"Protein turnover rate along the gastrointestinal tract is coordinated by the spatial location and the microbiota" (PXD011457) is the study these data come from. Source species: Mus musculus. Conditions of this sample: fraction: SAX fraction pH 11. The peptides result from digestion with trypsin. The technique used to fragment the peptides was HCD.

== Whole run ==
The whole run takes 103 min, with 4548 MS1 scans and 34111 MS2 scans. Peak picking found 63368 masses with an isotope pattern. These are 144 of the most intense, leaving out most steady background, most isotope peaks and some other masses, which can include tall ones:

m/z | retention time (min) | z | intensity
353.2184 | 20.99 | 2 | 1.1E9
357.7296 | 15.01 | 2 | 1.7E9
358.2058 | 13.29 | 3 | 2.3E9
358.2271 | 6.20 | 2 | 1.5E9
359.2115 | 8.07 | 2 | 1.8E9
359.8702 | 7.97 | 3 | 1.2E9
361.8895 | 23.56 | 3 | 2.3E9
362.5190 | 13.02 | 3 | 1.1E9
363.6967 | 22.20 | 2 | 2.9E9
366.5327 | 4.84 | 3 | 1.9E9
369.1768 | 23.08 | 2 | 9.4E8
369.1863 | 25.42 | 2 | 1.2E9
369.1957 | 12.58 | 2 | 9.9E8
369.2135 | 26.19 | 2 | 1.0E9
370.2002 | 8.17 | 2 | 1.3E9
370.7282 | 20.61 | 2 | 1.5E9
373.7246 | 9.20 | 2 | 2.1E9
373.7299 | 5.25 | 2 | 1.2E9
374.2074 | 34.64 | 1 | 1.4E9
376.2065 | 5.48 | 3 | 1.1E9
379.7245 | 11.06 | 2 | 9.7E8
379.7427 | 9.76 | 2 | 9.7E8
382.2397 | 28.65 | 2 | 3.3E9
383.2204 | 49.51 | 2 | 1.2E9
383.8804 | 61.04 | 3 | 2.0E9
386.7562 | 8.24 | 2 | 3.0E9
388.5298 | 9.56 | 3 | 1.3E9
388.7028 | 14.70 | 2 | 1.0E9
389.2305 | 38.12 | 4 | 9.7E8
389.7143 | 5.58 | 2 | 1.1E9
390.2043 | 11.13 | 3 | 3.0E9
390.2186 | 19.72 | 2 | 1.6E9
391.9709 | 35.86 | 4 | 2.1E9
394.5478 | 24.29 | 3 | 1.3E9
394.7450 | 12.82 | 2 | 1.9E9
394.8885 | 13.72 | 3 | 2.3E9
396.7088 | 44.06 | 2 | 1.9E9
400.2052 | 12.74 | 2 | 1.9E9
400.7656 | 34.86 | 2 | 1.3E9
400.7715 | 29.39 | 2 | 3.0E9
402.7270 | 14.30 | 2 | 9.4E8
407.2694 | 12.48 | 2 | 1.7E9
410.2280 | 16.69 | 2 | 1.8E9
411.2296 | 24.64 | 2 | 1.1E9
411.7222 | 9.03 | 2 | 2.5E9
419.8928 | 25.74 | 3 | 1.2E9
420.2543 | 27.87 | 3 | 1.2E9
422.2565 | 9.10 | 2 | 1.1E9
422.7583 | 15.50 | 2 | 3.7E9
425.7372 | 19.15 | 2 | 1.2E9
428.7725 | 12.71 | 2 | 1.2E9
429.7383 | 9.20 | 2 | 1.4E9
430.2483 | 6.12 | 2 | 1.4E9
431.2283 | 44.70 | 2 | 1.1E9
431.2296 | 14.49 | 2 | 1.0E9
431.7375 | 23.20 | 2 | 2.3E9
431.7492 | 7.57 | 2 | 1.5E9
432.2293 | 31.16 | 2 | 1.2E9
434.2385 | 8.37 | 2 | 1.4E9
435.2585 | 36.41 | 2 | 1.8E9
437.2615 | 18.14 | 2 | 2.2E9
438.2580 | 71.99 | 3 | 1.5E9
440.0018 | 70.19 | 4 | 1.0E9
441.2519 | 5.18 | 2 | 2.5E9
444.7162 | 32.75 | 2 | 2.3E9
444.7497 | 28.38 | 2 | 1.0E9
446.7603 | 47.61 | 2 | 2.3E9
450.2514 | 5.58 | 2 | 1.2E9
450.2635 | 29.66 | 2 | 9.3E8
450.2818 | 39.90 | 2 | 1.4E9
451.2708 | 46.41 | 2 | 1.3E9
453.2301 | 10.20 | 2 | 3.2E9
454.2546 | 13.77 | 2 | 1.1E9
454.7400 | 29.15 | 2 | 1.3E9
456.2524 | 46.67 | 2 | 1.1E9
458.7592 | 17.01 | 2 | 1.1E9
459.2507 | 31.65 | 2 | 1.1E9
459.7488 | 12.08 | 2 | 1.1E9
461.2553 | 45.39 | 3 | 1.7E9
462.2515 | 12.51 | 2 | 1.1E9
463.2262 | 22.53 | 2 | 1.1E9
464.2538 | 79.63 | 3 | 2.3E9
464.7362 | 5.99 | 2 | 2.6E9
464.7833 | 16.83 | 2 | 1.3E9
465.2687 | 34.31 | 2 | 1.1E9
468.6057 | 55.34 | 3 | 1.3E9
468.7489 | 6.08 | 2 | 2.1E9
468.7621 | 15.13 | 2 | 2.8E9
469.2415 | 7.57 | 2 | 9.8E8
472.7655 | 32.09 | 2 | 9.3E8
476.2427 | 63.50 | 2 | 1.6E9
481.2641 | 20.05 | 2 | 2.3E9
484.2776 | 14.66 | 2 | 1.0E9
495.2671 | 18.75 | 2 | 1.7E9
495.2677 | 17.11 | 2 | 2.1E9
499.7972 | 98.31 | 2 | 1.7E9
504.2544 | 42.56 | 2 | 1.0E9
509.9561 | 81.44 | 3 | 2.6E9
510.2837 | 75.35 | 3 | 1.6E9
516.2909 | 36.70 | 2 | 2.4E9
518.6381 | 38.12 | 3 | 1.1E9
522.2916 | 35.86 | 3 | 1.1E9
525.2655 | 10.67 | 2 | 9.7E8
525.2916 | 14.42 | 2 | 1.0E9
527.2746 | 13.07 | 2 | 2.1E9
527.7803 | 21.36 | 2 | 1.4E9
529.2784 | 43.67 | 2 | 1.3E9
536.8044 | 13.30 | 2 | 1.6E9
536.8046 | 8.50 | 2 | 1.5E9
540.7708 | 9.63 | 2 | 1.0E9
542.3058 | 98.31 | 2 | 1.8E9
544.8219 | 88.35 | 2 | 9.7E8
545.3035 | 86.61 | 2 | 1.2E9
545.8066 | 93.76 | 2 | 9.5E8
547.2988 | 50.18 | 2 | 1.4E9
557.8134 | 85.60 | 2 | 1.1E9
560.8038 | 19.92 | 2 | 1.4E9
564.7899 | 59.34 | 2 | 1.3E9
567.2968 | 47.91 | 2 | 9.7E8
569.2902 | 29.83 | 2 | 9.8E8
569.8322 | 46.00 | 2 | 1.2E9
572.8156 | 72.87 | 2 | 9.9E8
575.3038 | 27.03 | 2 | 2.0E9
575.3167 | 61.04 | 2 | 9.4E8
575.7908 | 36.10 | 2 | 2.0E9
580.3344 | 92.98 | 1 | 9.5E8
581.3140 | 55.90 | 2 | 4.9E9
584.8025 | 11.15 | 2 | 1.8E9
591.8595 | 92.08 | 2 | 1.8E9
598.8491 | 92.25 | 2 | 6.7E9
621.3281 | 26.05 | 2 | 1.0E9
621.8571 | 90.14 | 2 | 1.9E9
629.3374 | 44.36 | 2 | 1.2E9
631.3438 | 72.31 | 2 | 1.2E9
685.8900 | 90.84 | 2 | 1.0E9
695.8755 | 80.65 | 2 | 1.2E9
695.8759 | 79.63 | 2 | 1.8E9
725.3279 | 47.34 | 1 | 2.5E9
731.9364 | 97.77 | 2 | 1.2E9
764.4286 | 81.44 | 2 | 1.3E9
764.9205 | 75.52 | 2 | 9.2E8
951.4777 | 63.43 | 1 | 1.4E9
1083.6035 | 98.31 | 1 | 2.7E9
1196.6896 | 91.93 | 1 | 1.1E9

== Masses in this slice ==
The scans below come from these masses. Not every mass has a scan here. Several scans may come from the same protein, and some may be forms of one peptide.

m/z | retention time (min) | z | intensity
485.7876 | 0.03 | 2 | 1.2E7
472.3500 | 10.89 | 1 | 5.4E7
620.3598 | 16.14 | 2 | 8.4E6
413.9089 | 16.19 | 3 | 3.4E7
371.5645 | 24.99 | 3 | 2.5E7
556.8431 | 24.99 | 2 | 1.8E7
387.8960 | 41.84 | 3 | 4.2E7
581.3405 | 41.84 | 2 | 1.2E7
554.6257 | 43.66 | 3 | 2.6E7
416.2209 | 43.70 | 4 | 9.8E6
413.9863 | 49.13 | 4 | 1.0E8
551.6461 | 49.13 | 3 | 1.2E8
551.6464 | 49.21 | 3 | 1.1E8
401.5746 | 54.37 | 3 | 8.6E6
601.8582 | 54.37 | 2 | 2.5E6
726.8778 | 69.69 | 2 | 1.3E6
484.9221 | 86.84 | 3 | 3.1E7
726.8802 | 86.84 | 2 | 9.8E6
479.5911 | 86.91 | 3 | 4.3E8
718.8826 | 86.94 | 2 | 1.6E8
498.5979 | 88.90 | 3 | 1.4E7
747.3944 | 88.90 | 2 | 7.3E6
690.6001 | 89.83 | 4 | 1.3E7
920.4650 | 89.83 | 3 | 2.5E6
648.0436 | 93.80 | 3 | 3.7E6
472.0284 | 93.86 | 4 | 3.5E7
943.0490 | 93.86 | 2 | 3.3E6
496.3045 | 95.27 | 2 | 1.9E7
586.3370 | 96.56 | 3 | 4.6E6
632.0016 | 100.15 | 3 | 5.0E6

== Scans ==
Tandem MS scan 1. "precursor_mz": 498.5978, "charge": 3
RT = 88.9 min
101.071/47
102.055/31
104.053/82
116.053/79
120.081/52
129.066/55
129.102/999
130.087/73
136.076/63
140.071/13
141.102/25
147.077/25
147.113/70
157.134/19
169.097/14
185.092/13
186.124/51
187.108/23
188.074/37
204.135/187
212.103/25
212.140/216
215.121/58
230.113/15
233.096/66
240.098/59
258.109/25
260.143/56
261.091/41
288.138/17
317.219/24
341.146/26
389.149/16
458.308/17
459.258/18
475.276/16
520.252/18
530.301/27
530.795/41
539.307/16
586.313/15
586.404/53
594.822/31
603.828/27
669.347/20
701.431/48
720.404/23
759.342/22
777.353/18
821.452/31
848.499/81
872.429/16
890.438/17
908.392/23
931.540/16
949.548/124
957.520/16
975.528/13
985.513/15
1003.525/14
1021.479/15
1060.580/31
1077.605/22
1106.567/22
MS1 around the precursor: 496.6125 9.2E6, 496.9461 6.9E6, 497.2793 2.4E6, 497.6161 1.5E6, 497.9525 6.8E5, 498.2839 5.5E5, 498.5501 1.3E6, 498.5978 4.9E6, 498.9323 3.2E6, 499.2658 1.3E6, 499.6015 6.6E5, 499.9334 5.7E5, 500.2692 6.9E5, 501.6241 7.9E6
Leading candidate: [Carbamidomethyl]-VMEQTFDRLIGK
Reliability: fairly confident, 85%
Lower-ranked matches: none of these (doubtful, 15%)
Protein: Arginase-2, mitochondrial (Arg2, O08691)
Peaks accounted for:
y1+: 147.113
y2+: 204.135
y3+: 317.219
y5+: 586.404
y6+: 701.431
y7+: 848.499
y8+: 949.548
y8++: 475.276
y9+: 1077.605
y9++: 539.307
y10++: 603.828
y11++: 669.347
b2+: 288.138
y1-NH3+: 130.087
y2-H2O+: 186.124
y2-NH3+: 187.108
y8-H2O+: 931.540
y9-NH3+: 1060.580
y9-H2O++: 530.301
y9-NH3++: 530.795
y10-H2O++: 594.822
a1+: 129.102
a2+: 260.143
internal QT-H2O: 212.103
internal QT: 230.113
internal ME-CO: 233.096
internal EQ-H2O: 240.098
internal EQ: 258.109
internal ME: 261.091
internal MEQ: 389.149
internal TFDR: 520.252
Q immonium: 101.071
E immonium: 102.055
M immonium: 104.053
F immonium: 120.081

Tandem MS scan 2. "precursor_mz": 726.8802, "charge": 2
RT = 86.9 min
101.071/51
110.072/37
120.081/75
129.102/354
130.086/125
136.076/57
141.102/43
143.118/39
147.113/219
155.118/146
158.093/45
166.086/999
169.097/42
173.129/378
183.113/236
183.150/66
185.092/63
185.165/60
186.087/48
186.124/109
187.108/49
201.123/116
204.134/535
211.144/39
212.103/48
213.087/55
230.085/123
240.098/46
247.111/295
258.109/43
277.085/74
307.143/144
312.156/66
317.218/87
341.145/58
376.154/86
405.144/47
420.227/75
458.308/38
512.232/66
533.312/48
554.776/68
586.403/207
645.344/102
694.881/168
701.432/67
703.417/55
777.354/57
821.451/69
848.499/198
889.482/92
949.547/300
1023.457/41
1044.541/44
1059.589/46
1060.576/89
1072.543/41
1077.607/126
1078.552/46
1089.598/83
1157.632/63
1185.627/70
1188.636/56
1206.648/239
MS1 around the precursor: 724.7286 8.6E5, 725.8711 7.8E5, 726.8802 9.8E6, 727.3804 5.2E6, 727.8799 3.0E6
Compared with scan 1, the neutral mass is about 41.03 Da lighter. Recurring here: scan 1's y1+, y2+, y3+, y5+, y6+, y7+, y8+ and y9+. Moved by the same mass: that scan's b2+ to 247.111.
Leading candidate: VM[Oxidation]EQTFDRLIGK
Reliability: confident, 99%
Lower-ranked matches: none in contention
Protein: Arginase-2, mitochondrial (Arg2, O08691)
Peaks accounted for:
y1+: 147.113
y2+: 204.134
y3+: 317.218
y5+: 586.403
y6+: 701.432
y7+: 848.499
y8+: 949.547
y9+: 1077.607
y10+: 1206.648
b2+: 247.111
b3+: 376.154
b8+: 1023.457
b8++: 512.232
y1-H2O+: 129.102
y1-NH3+: 130.086
y2-H2O+: 186.124
y2-NH3+: 187.108
y9-H2O+: 1059.589
y9-NH3+: 1060.576
y10-H2O+: 1188.636
b2-CH4SO+: 183.113
b3-CH4SO+: 312.156
b9-CH4SO+: 1072.543
b10-CH4SO+: 1185.627
precursor-CH4SO++: 694.881
internal M[Oxidation]EQ: 405.144
Q immonium: 101.071
F immonium: 120.081

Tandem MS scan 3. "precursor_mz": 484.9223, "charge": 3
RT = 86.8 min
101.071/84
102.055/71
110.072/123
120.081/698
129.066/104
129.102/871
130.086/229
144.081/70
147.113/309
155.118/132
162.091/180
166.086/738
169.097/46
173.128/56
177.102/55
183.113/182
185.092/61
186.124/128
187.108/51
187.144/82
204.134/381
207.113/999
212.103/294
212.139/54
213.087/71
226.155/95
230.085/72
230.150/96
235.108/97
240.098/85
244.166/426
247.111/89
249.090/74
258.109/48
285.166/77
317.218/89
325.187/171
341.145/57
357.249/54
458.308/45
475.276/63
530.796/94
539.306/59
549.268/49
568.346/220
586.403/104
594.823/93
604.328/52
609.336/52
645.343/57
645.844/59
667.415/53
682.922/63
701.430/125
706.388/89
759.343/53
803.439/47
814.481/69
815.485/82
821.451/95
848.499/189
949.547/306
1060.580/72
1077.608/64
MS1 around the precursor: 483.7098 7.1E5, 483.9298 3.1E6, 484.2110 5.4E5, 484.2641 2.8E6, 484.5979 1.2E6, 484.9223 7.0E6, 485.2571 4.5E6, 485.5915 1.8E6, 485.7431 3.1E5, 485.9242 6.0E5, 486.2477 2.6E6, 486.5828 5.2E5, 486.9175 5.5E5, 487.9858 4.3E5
The same neutral mass as scan 2, at another charge and at about the same time. The peaks in common include that scan's y1+, y2+, y3+, y5+, y6+, y7+, y8+ and y9+.
Leading candidate: VM[Oxidation]EQTFDRLIGK
Reliability: confident, 99%
Lower-ranked matches: none in contention
Protein: Arginase-2, mitochondrial (Arg2, O08691)
Peaks accounted for:
y1+: 147.113
y2+: 204.134
y3+: 317.218
y5+: 586.403
y6+: 701.430
y7+: 848.499
y8+: 949.547
y8++: 475.276
y9+: 1077.608
y9++: 539.306
b2+: 247.111
y1-H2O+: 129.102
y1-NH3+: 130.086
y2-H2O+: 186.124
y2-NH3+: 187.108
y9-NH3+: 1060.580
y9-NH3++: 530.796
y10-H2O++: 594.823
b2-CH4SO+: 183.113
Q immonium: 101.071
E immonium: 102.055
F immonium: 120.081
Likely interfering peptide: SFGDTKFVPNLPK/3 at m/z 483.93, with b2+ 235.108, y2+ 244.166, y3+ 357.249, y5+ 568.346, y6+ 667.415, y7+ 814.481

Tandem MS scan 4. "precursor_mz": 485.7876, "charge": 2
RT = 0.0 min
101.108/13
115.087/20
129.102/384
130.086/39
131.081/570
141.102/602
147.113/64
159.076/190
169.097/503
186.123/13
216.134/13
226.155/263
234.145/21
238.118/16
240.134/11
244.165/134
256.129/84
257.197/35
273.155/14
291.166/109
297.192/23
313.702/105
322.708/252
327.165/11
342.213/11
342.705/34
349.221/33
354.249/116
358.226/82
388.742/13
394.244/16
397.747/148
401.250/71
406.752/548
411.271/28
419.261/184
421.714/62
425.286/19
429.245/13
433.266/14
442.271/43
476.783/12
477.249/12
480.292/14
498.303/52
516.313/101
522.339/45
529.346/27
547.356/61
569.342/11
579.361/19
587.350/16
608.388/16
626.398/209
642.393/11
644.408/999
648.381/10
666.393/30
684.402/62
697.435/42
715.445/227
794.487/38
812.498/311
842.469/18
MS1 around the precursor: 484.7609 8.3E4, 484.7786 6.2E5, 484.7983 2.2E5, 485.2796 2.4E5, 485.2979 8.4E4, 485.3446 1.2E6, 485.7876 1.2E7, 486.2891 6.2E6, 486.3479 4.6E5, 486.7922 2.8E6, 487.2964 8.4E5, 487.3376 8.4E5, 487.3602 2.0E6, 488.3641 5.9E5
Leading candidate: SAPAPKKGSK
Reliability: confident, 99%
Lower-ranked matches: none in contention
Protein: Histone H2B type 1-C/E/G (H2bc4, Q6ZWY9) (or a close relative)
Peaks accounted for:
y1+: 147.113
y2+: 234.145
y3+: 291.166
y4+: 419.261
y5+: 547.356
y6+: 644.408
y6++: 322.708
y7+: 715.445
y7++: 358.226
y8+: 812.498
y8++: 406.752
y9++: 442.271
b2+: 159.076
b3+: 256.129
b4+: 327.165
y1-H2O+: 129.102
y1-NH3+: 130.086
y2-H2O+: 216.134
y3-H2O+: 273.155
y4-H2O+: 401.250
y5-H2O+: 529.346
y6-H2O+: 626.398
y6-H2O++: 313.702
y7-H2O+: 697.435
y7-H2O++: 349.221
y8-H2O+: 794.487
y8-H2O++: 397.747
y9-H2O++: 433.266
b3-H2O+: 238.118
a2+: 131.081
precursor-H2O++: 476.783
internal AP-CO: 141.102
internal AP: 169.097
internal KG: 186.123
internal PK: 226.155
internal APA: 240.134
internal KK: 257.197
internal APK: 297.192
internal PKK: 354.249
internal PAPK: 394.244
internal PKKG: 411.271
internal APKK: 425.286
internal PKKGS: 498.303
internal PAPKK: 522.339
internal PAPKKG: 579.361
K immonium: 101.108

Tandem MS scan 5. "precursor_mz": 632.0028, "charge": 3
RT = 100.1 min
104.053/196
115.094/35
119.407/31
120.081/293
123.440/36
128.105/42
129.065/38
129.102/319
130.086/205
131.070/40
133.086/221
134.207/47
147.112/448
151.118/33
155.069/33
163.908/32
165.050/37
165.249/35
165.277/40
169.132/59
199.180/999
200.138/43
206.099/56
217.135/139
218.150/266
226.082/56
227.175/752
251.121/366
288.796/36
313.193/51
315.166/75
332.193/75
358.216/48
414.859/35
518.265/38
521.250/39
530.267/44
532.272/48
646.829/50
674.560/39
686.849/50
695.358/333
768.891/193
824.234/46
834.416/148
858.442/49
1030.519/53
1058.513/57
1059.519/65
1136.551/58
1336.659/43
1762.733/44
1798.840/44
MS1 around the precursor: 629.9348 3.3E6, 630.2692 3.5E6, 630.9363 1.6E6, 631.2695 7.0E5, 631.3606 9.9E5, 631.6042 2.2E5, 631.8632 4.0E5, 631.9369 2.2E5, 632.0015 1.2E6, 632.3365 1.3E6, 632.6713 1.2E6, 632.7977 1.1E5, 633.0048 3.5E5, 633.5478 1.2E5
Leading candidate: LLMFPESRIFQAENAK
Reliability: confident, 99%
Lower-ranked matches: none in contention
Protein: Exocyst complex component 8 (Exoc8, Q6PGF7)
Peaks accounted for:
y1+: 147.112
y2+: 218.150
y3+: 332.193
y5+: 532.272
y11++: 646.829
y12++: 695.358
y13++: 768.891
y14++: 834.416
b2+: 227.175
b3+: 358.216
y1-H2O+: 129.102
y1-NH3+: 130.086
y2-H2O+: 200.138
y3-NH3+: 315.166
y12-NH3++: 686.849
a2+: 199.180
M immonium: 104.053
F immonium: 120.081

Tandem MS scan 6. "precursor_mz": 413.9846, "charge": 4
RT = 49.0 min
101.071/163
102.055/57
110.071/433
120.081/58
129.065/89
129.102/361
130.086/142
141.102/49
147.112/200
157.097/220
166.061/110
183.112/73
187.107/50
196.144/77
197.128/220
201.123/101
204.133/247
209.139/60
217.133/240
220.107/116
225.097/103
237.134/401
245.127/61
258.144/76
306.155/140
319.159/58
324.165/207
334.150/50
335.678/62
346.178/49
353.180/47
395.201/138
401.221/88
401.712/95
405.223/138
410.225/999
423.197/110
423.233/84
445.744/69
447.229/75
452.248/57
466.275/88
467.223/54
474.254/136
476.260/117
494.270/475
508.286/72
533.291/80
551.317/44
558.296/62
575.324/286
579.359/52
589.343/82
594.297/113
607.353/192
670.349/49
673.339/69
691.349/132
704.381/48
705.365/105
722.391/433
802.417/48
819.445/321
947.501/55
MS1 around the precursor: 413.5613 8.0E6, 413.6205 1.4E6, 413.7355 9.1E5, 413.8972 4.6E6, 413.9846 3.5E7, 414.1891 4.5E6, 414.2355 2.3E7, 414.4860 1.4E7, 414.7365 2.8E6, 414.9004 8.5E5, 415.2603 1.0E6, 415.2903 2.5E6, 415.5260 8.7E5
Leading candidate: VHSVAIVGAPFSRGQK
Reliability: confident, 99%
Lower-ranked matches: none in contention
Protein: Arginase-2, mitochondrial (Arg2, O08691)
Peaks accounted for:
y1+: 147.112
y5+: 575.324
y6+: 722.391
y7+: 819.445
y7++: 410.225
y8++: 445.744
y9+: 947.501
y9++: 474.254
b2+: 237.134
b3+: 324.165
b4+: 423.233
b5+: 494.270
b6+: 607.353
y1-H2O+: 129.102
y1-NH3+: 130.086
y2-NH3+: 258.144
y5-NH3+: 558.296
y6-H2O+: 704.381
y6-NH3+: 705.365
y7-NH3+: 802.417
y7-H2O++: 401.221
y7-NH3++: 401.712
b3-H2O+: 306.155
b4-H2O+: 405.223
b5-H2O+: 476.260
b6-H2O+: 589.343
a2+: 209.139
a5+: 466.275
a6+: 579.359
internal GA: 129.065
internal VG: 157.097
internal SV: 187.107
internal PF-CO: 217.133
internal HS: 225.097
internal PF: 245.127
internal HSVA: 395.201
internal PFSRGQ: 673.339
Q immonium: 101.071
H immonium: 110.071
F immonium: 120.081

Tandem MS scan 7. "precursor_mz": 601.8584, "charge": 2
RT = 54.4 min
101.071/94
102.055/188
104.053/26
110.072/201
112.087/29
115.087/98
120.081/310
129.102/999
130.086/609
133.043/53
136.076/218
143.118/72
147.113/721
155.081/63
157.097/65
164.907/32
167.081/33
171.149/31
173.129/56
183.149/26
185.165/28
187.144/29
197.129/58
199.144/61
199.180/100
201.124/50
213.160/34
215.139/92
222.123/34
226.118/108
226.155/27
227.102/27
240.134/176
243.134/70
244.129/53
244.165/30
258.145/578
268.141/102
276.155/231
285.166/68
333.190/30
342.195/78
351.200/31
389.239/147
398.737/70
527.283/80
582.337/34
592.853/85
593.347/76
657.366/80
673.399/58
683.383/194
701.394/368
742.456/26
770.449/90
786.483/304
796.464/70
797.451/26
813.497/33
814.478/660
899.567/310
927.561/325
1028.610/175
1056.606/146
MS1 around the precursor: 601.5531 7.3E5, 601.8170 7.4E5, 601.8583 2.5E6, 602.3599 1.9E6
Leading candidate: QRTLTTLLEK
Reliability: confident, 99%
Lower-ranked matches: none in contention
Protein: Exocyst complex component 8 (Exoc8, Q6PGF7)
Peaks accounted for:
y1+: 147.113
y2+: 276.155
y3+: 389.239
b2+: 285.166
b6+: 701.394
b6++: 351.200
b7+: 814.478
b8+: 927.561
b9+: 1056.606
y1-H2O+: 129.102
y1-NH3+: 130.086
y2-H2O+: 258.145
b2-NH3+: 268.141
b5-H2O+: 582.337
b6-H2O+: 683.383
b6-H2O++: 342.195
b7-H2O+: 796.464
b7-NH3+: 797.451
b7-H2O++: 398.737
a1+: 101.071
a6+: 673.399
a7+: 786.483
a8+: 899.567
a9+: 1028.610
precursor-H2O++: 592.853
precursor-NH3++: 593.347
internal TL-CO: 187.144
internal TL-H2O: 197.129
internal TL: 215.139
internal LE: 243.134
E immonium: 102.055
R-NH3 immonium: 112.087

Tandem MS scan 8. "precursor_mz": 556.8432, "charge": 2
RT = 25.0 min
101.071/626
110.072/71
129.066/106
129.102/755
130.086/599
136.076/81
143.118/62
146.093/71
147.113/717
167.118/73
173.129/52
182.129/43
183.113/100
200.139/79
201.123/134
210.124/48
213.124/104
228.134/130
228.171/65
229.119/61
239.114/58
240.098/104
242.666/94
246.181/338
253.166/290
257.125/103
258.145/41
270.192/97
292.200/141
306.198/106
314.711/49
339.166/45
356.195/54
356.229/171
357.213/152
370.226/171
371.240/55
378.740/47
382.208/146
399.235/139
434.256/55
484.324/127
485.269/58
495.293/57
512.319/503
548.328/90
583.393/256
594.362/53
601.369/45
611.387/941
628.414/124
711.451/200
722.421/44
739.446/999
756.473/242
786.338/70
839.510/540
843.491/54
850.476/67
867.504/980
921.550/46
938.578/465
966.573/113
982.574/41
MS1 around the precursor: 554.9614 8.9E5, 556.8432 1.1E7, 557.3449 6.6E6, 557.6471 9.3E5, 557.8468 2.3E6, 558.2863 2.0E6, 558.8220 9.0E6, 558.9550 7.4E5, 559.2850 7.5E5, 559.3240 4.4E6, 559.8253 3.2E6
Leading candidate: IREIVQQVK
Reliability: confident, 99%
Lower-ranked matches: none in contention
Protein: Insulin-like growth factor 2 mRNA-binding protein 2 (Igf2bp2, Q5SF07)
Peaks accounted for:
y1+: 147.113
y2+: 246.181
y5+: 601.369
y7+: 843.491
b2+: 270.192
b3+: 399.235
b4+: 512.319
b5+: 611.387
b5++: 306.198
b6+: 739.446
b6++: 370.226
b7+: 867.504
b7++: 434.256
b8+: 966.573
y1-H2O+: 129.102
y1-NH3+: 130.086
y2-H2O+: 228.171
y3-H2O+: 356.229
y3-NH3+: 357.213
y4-NH3+: 485.269
y8-NH3+: 982.574
b2-NH3+: 253.166
b3-NH3+: 382.208
b4-NH3+: 495.293
b5-NH3+: 594.362
b6-NH3+: 722.421
b7-NH3+: 850.476
a3+: 371.240
a4+: 484.324
a5+: 583.393
a6+: 711.451
a7+: 839.510
a8+: 938.578
precursor-NH3++: 548.328
internal VQ-CO: 200.139
internal VQ: 228.134
internal QQ: 257.125
internal VQQ: 356.195
Q immonium: 101.071

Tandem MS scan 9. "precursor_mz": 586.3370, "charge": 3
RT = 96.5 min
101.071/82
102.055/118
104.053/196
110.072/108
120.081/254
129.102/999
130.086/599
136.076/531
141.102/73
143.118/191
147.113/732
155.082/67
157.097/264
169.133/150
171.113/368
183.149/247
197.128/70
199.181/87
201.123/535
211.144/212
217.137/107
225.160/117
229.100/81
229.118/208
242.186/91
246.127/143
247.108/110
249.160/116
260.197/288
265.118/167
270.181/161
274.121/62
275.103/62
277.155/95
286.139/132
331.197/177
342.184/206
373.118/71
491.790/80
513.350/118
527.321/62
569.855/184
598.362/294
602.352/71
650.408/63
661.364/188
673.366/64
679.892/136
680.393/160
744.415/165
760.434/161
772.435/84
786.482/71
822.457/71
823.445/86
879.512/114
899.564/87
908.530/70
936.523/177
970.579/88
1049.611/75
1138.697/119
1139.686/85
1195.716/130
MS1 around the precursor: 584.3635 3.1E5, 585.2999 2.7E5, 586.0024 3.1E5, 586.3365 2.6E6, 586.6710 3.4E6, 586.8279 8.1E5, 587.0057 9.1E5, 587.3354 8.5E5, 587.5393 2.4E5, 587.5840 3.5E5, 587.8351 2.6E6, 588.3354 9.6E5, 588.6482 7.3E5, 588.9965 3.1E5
Leading candidate: LGVEYGPAAIREAGLLK
Reliability: confident, 99%
Lower-ranked matches: none in contention
Protein: Arginase-2, mitochondrial (Arg2, O08691)
Peaks accounted for:
y1+: 147.113
y2+: 260.197
y7+: 786.482
y8+: 899.564
y11+: 1138.697
y11++: 569.855
y12+: 1195.716
y12++: 598.362
y13++: 679.892
y14++: 744.415
y16++: 822.457
b2+: 171.113
b3+: 270.181
y1-H2O+: 129.102
y1-NH3+: 130.086
a2+: 143.118
a3+: 242.186
internal GVE: 286.139
E immonium: 102.055
Y immonium: 136.076
y13++ isotope: 680.393

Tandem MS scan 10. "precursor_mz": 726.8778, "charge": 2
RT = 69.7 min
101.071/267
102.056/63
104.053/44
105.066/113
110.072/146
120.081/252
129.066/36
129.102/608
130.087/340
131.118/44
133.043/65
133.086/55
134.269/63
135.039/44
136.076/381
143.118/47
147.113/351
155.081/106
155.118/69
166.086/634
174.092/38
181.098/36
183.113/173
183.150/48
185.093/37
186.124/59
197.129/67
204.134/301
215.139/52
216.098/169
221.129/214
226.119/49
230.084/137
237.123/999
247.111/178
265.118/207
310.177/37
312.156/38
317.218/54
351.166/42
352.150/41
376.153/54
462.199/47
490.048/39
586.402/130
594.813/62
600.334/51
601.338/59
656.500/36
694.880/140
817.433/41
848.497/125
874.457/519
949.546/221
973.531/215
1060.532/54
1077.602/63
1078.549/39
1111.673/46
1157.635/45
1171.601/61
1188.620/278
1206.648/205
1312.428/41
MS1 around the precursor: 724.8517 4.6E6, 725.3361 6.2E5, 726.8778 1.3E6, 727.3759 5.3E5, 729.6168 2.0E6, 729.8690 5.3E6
Same neutral mass as scan 3, in a different charge state, but 17 min earlier. Recurring here: scan 3's b2+, y1+, y2+, y3+, y5+, y7+, y8+ and y9+.
Leading candidate: VM[Oxidation]EQTFDRLIGK
Reliability: confident, 99%
Lower-ranked matches: none in contention
Protein: Arginase-2, mitochondrial (Arg2, O08691)
Peaks accounted for:
y1+: 147.113
y2+: 204.134
y3+: 317.218
y5+: 586.402
y7+: 848.497
y8+: 949.546
y9+: 1077.602
y10+: 1206.648
b2+: 247.111
b3+: 376.153
y1-H2O+: 129.102
y1-NH3+: 130.087
y2-H2O+: 186.124
b2-CH4SO+: 183.113
b3-CH4SO+: 312.156
precursor-CH4SO++: 694.880
Q immonium: 101.071
E immonium: 102.056
M immonium: 104.053
F immonium: 120.081

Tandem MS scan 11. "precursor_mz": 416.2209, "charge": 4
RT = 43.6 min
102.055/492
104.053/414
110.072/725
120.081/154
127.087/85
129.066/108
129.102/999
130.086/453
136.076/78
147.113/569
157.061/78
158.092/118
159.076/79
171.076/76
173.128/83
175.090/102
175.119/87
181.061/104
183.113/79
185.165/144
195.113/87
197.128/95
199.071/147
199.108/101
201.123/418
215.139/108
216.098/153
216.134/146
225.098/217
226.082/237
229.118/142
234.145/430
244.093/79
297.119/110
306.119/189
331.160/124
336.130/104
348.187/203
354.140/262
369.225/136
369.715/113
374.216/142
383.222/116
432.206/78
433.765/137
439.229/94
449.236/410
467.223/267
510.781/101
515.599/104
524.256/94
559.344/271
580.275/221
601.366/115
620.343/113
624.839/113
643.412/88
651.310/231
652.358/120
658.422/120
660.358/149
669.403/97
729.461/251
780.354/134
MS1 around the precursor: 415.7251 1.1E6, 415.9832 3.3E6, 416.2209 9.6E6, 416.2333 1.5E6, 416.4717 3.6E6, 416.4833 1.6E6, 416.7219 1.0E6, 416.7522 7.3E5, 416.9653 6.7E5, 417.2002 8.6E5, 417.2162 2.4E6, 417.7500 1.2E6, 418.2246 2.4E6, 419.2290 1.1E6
Leading candidate: VENAARKLEAMTNSK
Reliability: confident, 99%
Lower-ranked matches: none in contention
Protein: Vinculin (Vcl, Q64727)
Peaks accounted for:
y1+: 147.113
y2+: 234.145
y3+: 348.187
y4+: 449.236
y5+: 580.275
y6+: 651.310
y7+: 780.354
y11++: 624.839
y12++: 660.358
b2+: 229.118
y1-H2O+: 129.102
y1-NH3+: 130.086
y2-H2O+: 216.134
y3-NH3+: 331.160
y4-NH3+: 432.206
b5-H2O+: 467.223
a2+: 201.123
E immonium: 102.055
M immonium: 104.053

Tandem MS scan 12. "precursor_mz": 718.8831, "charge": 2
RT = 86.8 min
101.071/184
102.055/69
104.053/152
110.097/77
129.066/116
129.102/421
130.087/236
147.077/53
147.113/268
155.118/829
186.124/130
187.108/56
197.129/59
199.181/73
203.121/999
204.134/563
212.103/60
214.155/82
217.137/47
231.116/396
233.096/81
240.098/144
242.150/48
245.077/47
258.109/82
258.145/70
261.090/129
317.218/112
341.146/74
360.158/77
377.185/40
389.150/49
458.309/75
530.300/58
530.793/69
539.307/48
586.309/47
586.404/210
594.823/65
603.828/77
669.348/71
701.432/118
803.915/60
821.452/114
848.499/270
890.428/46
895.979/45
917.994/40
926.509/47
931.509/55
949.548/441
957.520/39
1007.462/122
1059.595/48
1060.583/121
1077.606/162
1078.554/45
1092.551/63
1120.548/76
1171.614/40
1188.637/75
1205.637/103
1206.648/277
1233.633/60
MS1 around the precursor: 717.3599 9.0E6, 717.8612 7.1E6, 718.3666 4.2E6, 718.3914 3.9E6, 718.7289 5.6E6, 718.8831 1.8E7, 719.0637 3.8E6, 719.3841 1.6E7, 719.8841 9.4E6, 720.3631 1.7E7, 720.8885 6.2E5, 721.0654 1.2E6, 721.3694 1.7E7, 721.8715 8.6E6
Against scan 1, this peptide measures about 57.02 Da lighter. Shared peaks include scan 1's y5+, y6+, y7+, y8+, y9+, y9++, y10++ and y11++. Moved by the same mass: scan 1's b2+ to 231.116.
Leading candidate: VMEQTFDRLIGK
Reliability: confident, 99%
Lower-ranked matches: none in contention
Protein: Arginase-2, mitochondrial (Arg2, O08691)
Peaks accounted for:
y1+: 147.113
y2+: 204.134
y3+: 317.218
y5+: 586.404
y6+: 701.432
y7+: 848.499
y8+: 949.548
y9+: 1077.606
y9++: 539.307
y10+: 1206.648
y10++: 603.828
y11++: 669.348
b2+: 231.116
b3+: 360.158
b8+: 1007.462
b9+: 1120.548
b10+: 1233.633
y1-H2O+: 129.102
y1-NH3+: 130.087
y2-H2O+: 186.124
y2-NH3+: 187.108
y9-H2O+: 1059.595
y9-NH3+: 1060.583
y9-H2O++: 530.300
y9-NH3++: 530.793
y10-H2O+: 1188.637
y10-H2O++: 594.823
a2+: 203.121
a9+: 1092.551
a10+: 1205.637
internal ME-CO: 233.096
internal EQ-H2O: 240.098
internal EQ: 258.109
internal ME: 261.090
internal QTF: 377.185
internal MEQ: 389.150
Q immonium: 101.071
E immonium: 102.055
M immonium: 104.053

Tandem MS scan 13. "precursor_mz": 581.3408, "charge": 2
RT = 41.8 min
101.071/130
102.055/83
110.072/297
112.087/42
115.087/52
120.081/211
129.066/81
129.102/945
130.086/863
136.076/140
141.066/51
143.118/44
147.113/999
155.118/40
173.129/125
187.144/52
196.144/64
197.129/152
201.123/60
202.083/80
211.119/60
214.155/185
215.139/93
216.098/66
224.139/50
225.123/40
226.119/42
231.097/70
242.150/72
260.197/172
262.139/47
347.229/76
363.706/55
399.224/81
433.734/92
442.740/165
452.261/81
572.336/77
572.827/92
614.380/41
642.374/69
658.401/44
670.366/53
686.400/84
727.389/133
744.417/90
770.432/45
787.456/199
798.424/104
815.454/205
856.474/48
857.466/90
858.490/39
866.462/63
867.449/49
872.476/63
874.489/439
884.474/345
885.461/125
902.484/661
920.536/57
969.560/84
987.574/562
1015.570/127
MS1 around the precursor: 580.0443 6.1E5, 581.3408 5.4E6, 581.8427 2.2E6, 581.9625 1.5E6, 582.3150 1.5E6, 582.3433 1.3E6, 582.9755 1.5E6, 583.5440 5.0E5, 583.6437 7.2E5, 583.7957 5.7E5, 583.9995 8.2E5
Leading candidate: QLARFAGASIK
Reliability: confident, 99%
Lower-ranked matches: none in contention
Protein: Insulin-like growth factor 2 mRNA-binding protein 2 (Igf2bp2, Q5SF07)
Peaks accounted for:
y1+: 147.113
y2+: 260.197
y3+: 347.229
y9+: 920.536
b2+: 242.150
b7+: 744.417
b8+: 815.454
b9+: 902.484
b10+: 1015.570
y1-H2O+: 129.102
y1-NH3+: 130.086
b2-H2O+: 224.139
b2-NH3+: 225.123
b4-NH3+: 452.261
b6-NH3+: 670.366
b7-NH3+: 727.389
b7-H2O++: 363.706
b8-NH3+: 798.424
b8-H2O++: 399.224
b9-H2O+: 884.474
b9-NH3+: 885.461
b9-H2O++: 442.740
a1+: 101.071
a2+: 214.155
a8+: 787.456
a9+: 874.489
a10+: 987.574
precursor-H2O++: 572.336
precursor-NH3++: 572.827
internal AG: 129.066
internal SI-CO: 173.129
internal SI: 201.123
internal GAS: 216.098
R-NH3 immonium: 112.087
F immonium: 120.081

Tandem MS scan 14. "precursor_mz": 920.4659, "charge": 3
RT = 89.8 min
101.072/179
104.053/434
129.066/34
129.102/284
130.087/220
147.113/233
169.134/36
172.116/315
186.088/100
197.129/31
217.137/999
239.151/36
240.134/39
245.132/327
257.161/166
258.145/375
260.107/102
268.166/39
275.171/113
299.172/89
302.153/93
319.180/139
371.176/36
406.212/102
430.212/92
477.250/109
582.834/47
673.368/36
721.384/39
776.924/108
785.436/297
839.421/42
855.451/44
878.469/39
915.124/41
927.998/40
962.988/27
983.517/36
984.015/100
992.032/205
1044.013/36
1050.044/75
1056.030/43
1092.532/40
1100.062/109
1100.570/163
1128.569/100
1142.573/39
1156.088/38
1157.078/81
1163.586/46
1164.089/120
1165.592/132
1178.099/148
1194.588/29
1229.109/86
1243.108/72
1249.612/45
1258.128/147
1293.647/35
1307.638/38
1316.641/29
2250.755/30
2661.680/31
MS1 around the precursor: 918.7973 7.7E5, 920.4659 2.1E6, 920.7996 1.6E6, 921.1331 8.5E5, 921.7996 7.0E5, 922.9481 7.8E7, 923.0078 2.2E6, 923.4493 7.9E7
Leading candidate: MLGQMTDQVADLRARGQGASPVAMQK
Reliability: confident, 99%
Lower-ranked matches: none in contention
Protein: Vinculin (Vcl, Q64727)
Peaks accounted for:
y1+: 147.113
y2+: 275.171
y3+: 406.212
y4+: 477.250
y6+: 673.368
y15++: 785.436
y17++: 878.469
y18++: 927.998
y19++: 992.032
y21++: 1100.062
y22++: 1165.592
y24++: 1258.128
b2+: 245.132
b3+: 302.153
b4+: 430.212
b20++: 1044.013
b21++: 1092.532
b24++: 1243.108
y1-H2O+: 129.102
y1-NH3+: 130.087
y2-H2O+: 257.161
y2-NH3+: 258.145
y15-NH3++: 776.924
y19-NH3++: 983.517
y22-NH3++: 1157.078
y24-NH3++: 1249.612
a2+: 217.137
internal GA: 129.066
internal PV-CO: 169.134
internal GQ: 186.088
internal PV: 197.129
internal QM: 260.107
internal PVA: 268.166
internal LGQ: 299.172
Q immonium: 101.072
M immonium: 104.053
y21++ isotope: 1100.570

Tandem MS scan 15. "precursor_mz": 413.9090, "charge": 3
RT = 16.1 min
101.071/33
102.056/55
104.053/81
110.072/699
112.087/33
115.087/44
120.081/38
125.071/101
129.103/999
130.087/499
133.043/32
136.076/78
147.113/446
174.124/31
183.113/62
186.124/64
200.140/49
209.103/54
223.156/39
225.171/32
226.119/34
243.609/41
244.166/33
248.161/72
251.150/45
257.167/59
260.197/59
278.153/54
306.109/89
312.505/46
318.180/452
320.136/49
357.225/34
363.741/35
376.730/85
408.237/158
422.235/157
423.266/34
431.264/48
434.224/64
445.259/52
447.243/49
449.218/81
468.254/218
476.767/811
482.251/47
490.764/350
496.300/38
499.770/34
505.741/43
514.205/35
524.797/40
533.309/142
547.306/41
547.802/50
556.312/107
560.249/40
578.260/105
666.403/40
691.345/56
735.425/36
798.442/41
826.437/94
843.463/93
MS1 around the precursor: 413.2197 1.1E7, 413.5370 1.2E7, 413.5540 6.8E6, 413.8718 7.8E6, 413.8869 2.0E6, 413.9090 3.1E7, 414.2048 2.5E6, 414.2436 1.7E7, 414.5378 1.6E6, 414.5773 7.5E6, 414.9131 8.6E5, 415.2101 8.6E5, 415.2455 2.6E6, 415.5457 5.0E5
Leading candidate: RLSRLGC[Carbamidomethyl]HLK
Reliability: confident, 99%
Lower-ranked matches: none in contention
Protein: Arginase-2, mitochondrial (Arg2, O08691)
Peaks accounted for:
y1+: 147.113
y2+: 260.197
b3+: 357.225
b4++: 257.167
b7+: 843.463
b7++: 422.235
b8++: 490.764
b9++: 547.306
y1-H2O+: 129.103
y1-NH3+: 130.087
b4-NH3+: 496.300
b4-H2O++: 248.161
b6-NH3+: 666.403
b7-NH3+: 826.437
b8-NH3++: 482.251
precursor-NH3+++: 408.237
internal HL-CO: 223.156
internal HL: 251.150
H immonium: 110.072
R-NH3 immonium: 112.087
C(cam) immonium: 133.043

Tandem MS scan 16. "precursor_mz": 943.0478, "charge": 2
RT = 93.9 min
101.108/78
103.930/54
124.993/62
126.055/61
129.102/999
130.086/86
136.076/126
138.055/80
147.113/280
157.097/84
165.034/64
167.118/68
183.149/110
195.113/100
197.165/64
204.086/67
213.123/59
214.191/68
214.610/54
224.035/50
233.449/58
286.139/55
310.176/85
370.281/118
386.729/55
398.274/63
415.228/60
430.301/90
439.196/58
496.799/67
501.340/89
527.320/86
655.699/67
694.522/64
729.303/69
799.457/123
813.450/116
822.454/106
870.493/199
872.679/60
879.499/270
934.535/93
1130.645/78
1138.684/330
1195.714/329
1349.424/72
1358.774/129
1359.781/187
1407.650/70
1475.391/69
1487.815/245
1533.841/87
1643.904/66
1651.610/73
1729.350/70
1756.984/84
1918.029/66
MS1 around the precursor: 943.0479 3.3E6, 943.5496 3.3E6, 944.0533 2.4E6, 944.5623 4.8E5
Compared with scan 9, the neutral mass is about 128.09 Da heavier. Shared peaks include scan 9's y1+, y11+, y12+ and y16++. Shifted by that mass: scan 9's b3+ to 398.274 (b4+ here).
Leading candidate: KLGVEYGPAAIREAGLLK
Reliability: confident, 99%
Lower-ranked matches: none in contention
Protein: Arginase-2, mitochondrial (Arg2, O08691)
Peaks accounted for:
y1+: 147.113
y4+: 430.301
y5+: 501.340
y11+: 1138.684
y12+: 1195.714
y13+: 1358.774
y14+: 1487.815
y16+: 1643.904
y16++: 822.454
y17+: 1756.984
b4+: 398.274
b5+: 527.320
b16++: 813.450
y1-H2O+: 129.102
y1-NH3+: 130.086
y17-NH3++: 870.493
a1+: 101.108
a2+: 214.191
a4+: 370.281
precursor-NH3++: 934.535
internal GV: 157.097
internal GVE: 286.139
Y immonium: 136.076
y13+ isotope: 1359.781

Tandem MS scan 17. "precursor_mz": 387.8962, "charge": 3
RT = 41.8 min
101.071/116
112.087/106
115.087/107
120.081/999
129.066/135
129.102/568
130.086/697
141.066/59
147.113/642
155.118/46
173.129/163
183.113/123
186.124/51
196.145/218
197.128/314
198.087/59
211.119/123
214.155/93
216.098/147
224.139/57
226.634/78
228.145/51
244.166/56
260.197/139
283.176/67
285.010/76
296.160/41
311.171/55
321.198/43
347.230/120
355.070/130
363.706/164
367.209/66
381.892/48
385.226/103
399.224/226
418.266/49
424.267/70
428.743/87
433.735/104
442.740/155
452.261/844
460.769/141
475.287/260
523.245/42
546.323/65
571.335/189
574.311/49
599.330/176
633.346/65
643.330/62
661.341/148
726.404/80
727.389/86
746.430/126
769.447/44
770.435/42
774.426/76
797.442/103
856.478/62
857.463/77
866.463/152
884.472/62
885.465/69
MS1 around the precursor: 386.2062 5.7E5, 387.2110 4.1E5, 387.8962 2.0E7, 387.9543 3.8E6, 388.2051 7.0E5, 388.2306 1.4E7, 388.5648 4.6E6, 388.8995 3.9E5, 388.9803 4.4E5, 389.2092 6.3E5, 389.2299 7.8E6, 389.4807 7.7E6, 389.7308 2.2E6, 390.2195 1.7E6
The same neutral mass as scan 13, at another charge and at about the same time. Recurring here: scan 13's y1+, y2+ and y3+.
Leading candidate: QLARFAGASIK
Reliability: confident, 99%
Lower-ranked matches: none in contention
Protein: Insulin-like growth factor 2 mRNA-binding protein 2 (Igf2bp2, Q5SF07)
Peaks accounted for:
y1+: 147.113
y2+: 260.197
y3+: 347.230
y4+: 418.266
y5+: 475.287
y6+: 546.323
y9++: 460.769
y1-H2O+: 129.102
y1-NH3+: 130.086
b2-H2O+: 224.139
b3-NH3+: 296.160
b4-NH3+: 452.261
b4-NH3++: 226.634
b5-NH3+: 599.330
b7-H2O+: 726.404
b7-NH3+: 727.389
b7-H2O++: 363.706
b8-H2O+: 797.442
b8-H2O++: 399.224
b9-H2O+: 884.472
b9-NH3+: 885.465
b9-H2O++: 442.740
a1+: 101.071
a2+: 214.155
precursor-H2O+++: 381.892
internal AG: 129.066
internal GAS-H2O: 198.087
internal GAS: 216.098
internal AR: 228.145
R-NH3 immonium: 112.087
F immonium: 120.081

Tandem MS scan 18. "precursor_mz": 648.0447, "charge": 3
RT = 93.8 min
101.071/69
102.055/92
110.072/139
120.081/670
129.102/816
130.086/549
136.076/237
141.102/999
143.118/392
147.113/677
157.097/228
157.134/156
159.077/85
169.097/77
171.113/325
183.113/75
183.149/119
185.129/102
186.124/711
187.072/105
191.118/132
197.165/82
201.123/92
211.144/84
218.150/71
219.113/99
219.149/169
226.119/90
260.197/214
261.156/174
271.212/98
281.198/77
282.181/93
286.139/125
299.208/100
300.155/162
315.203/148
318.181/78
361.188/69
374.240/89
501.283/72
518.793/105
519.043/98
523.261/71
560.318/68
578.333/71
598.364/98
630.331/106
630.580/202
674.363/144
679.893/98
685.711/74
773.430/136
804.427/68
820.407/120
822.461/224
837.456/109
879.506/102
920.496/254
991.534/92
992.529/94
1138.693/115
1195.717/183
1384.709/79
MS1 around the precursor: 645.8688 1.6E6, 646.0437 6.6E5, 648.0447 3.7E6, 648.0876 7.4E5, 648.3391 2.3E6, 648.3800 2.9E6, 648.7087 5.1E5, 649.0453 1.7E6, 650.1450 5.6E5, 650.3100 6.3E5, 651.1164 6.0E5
Leading candidate: [Carbamidomethyl]-KLGVEYGPAAIREAGLLK
Reliability: doubtful, 30%
Lower-ranked matches: K[Carbamidomethyl]LGVEYGPAAIREAGLLK (doubtful, 10%); none of these (tentative, 60%)
Protein: Arginase-2, mitochondrial (Arg2, O08691), if the peptide is right
Peaks accounted for (top candidate):
y1+: 147.113
y2+: 260.197
y11+: 1138.693
y12+: 1195.717
y12++: 598.364
y13++: 679.893
y16++: 822.461
b1+: 186.124
b2+: 299.208
b7+: 804.427
y1-H2O+: 129.102
y1-NH3+: 130.086
b2-H2O+: 281.198
b2-NH3+: 282.181
b2-H2O++: 141.102
b4-H2O++: 219.149
a2+: 271.212
internal LG-CO: 143.118
internal GV: 157.097
internal AI-CO: 157.134
internal PA: 169.097
internal LG: 171.113
internal AI: 185.129
internal GPA: 226.119
internal GVE: 286.139
E immonium: 102.055
Y immonium: 136.076

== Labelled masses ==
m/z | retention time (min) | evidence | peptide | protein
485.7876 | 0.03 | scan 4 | SAPAPKKGSK | H2bc4 (or a close relative)
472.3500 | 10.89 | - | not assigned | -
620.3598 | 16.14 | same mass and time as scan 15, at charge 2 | RLSRLGC[Carbamidomethyl]HLK | Arg2
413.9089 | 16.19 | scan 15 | RLSRLGC[Carbamidomethyl]HLK | Arg2
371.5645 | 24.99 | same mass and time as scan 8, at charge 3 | IREIVQQVK | Igf2bp2
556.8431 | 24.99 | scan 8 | IREIVQQVK | Igf2bp2
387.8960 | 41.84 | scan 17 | QLARFAGASIK | Igf2bp2
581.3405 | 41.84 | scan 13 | QLARFAGASIK | Igf2bp2
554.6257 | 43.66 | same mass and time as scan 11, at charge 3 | VENAARKLEAMTNSK | Vcl
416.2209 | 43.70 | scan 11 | VENAARKLEAMTNSK | Vcl
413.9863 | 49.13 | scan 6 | VHSVAIVGAPFSRGQK | Arg2
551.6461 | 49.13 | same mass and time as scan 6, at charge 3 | VHSVAIVGAPFSRGQK | Arg2
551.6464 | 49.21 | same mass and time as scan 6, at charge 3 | VHSVAIVGAPFSRGQK | Arg2
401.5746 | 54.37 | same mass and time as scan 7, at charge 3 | QRTLTTLLEK | Exoc8
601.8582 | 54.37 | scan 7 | QRTLTTLLEK | Exoc8
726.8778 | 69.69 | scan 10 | VM[Oxidation]EQTFDRLIGK | Arg2
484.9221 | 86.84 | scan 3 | VM[Oxidation]EQTFDRLIGK | Arg2
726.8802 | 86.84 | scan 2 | VM[Oxidation]EQTFDRLIGK | Arg2
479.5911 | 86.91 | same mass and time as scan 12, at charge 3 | VMEQTFDRLIGK | Arg2
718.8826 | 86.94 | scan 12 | VMEQTFDRLIGK | Arg2
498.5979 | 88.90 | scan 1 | [Carbamidomethyl]-VMEQTFDRLIGK | Arg2
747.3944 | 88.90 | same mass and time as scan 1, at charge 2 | [Carbamidomethyl]-VMEQTFDRLIGK | Arg2
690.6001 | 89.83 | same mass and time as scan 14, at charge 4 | MLGQMTDQVADLRARGQGASPVAMQK | Vcl
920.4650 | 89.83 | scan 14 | MLGQMTDQVADLRARGQGASPVAMQK | Vcl
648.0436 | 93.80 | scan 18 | [Carbamidomethyl]-KLGVEYGPAAIREAGLLK (only a guess) | Arg2, if the peptide is right
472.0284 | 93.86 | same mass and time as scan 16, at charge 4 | KLGVEYGPAAIREAGLLK | Arg2
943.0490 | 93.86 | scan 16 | KLGVEYGPAAIREAGLLK | Arg2
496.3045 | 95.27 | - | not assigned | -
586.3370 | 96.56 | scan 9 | LGVEYGPAAIREAGLLK | Arg2
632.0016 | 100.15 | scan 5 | LLMFPESRIFQAENAK | Exoc8

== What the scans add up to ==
- Scans 1, 2, 3, 6, 9, 10, 12, 15 and 16: 5 peptides of Arginase-2, mitochondrial (Arg2, O08691). These scans cover residues 23-66 and 230-241 of its 354 residues. Scan 18 may belong here too.
- Scans 5 and 7: 2 peptides of Exocyst complex component 8 (Exoc8, Q6PGF7). These scans cover residues 150-159 and 244-259 of its 716 residues.
- Scans 8, 13 and 17: 2 peptides of Insulin-like growth factor 2 mRNA-binding protein 2 (Igf2bp2, Q5SF07). These scans cover residues 445-455 and 568-576 of its 592 residues.
- Scans 11 and 14: 2 peptides of Vinculin (Vcl, Q64727). These scans cover residues 327-352 and 367-381 of its 1066 residues.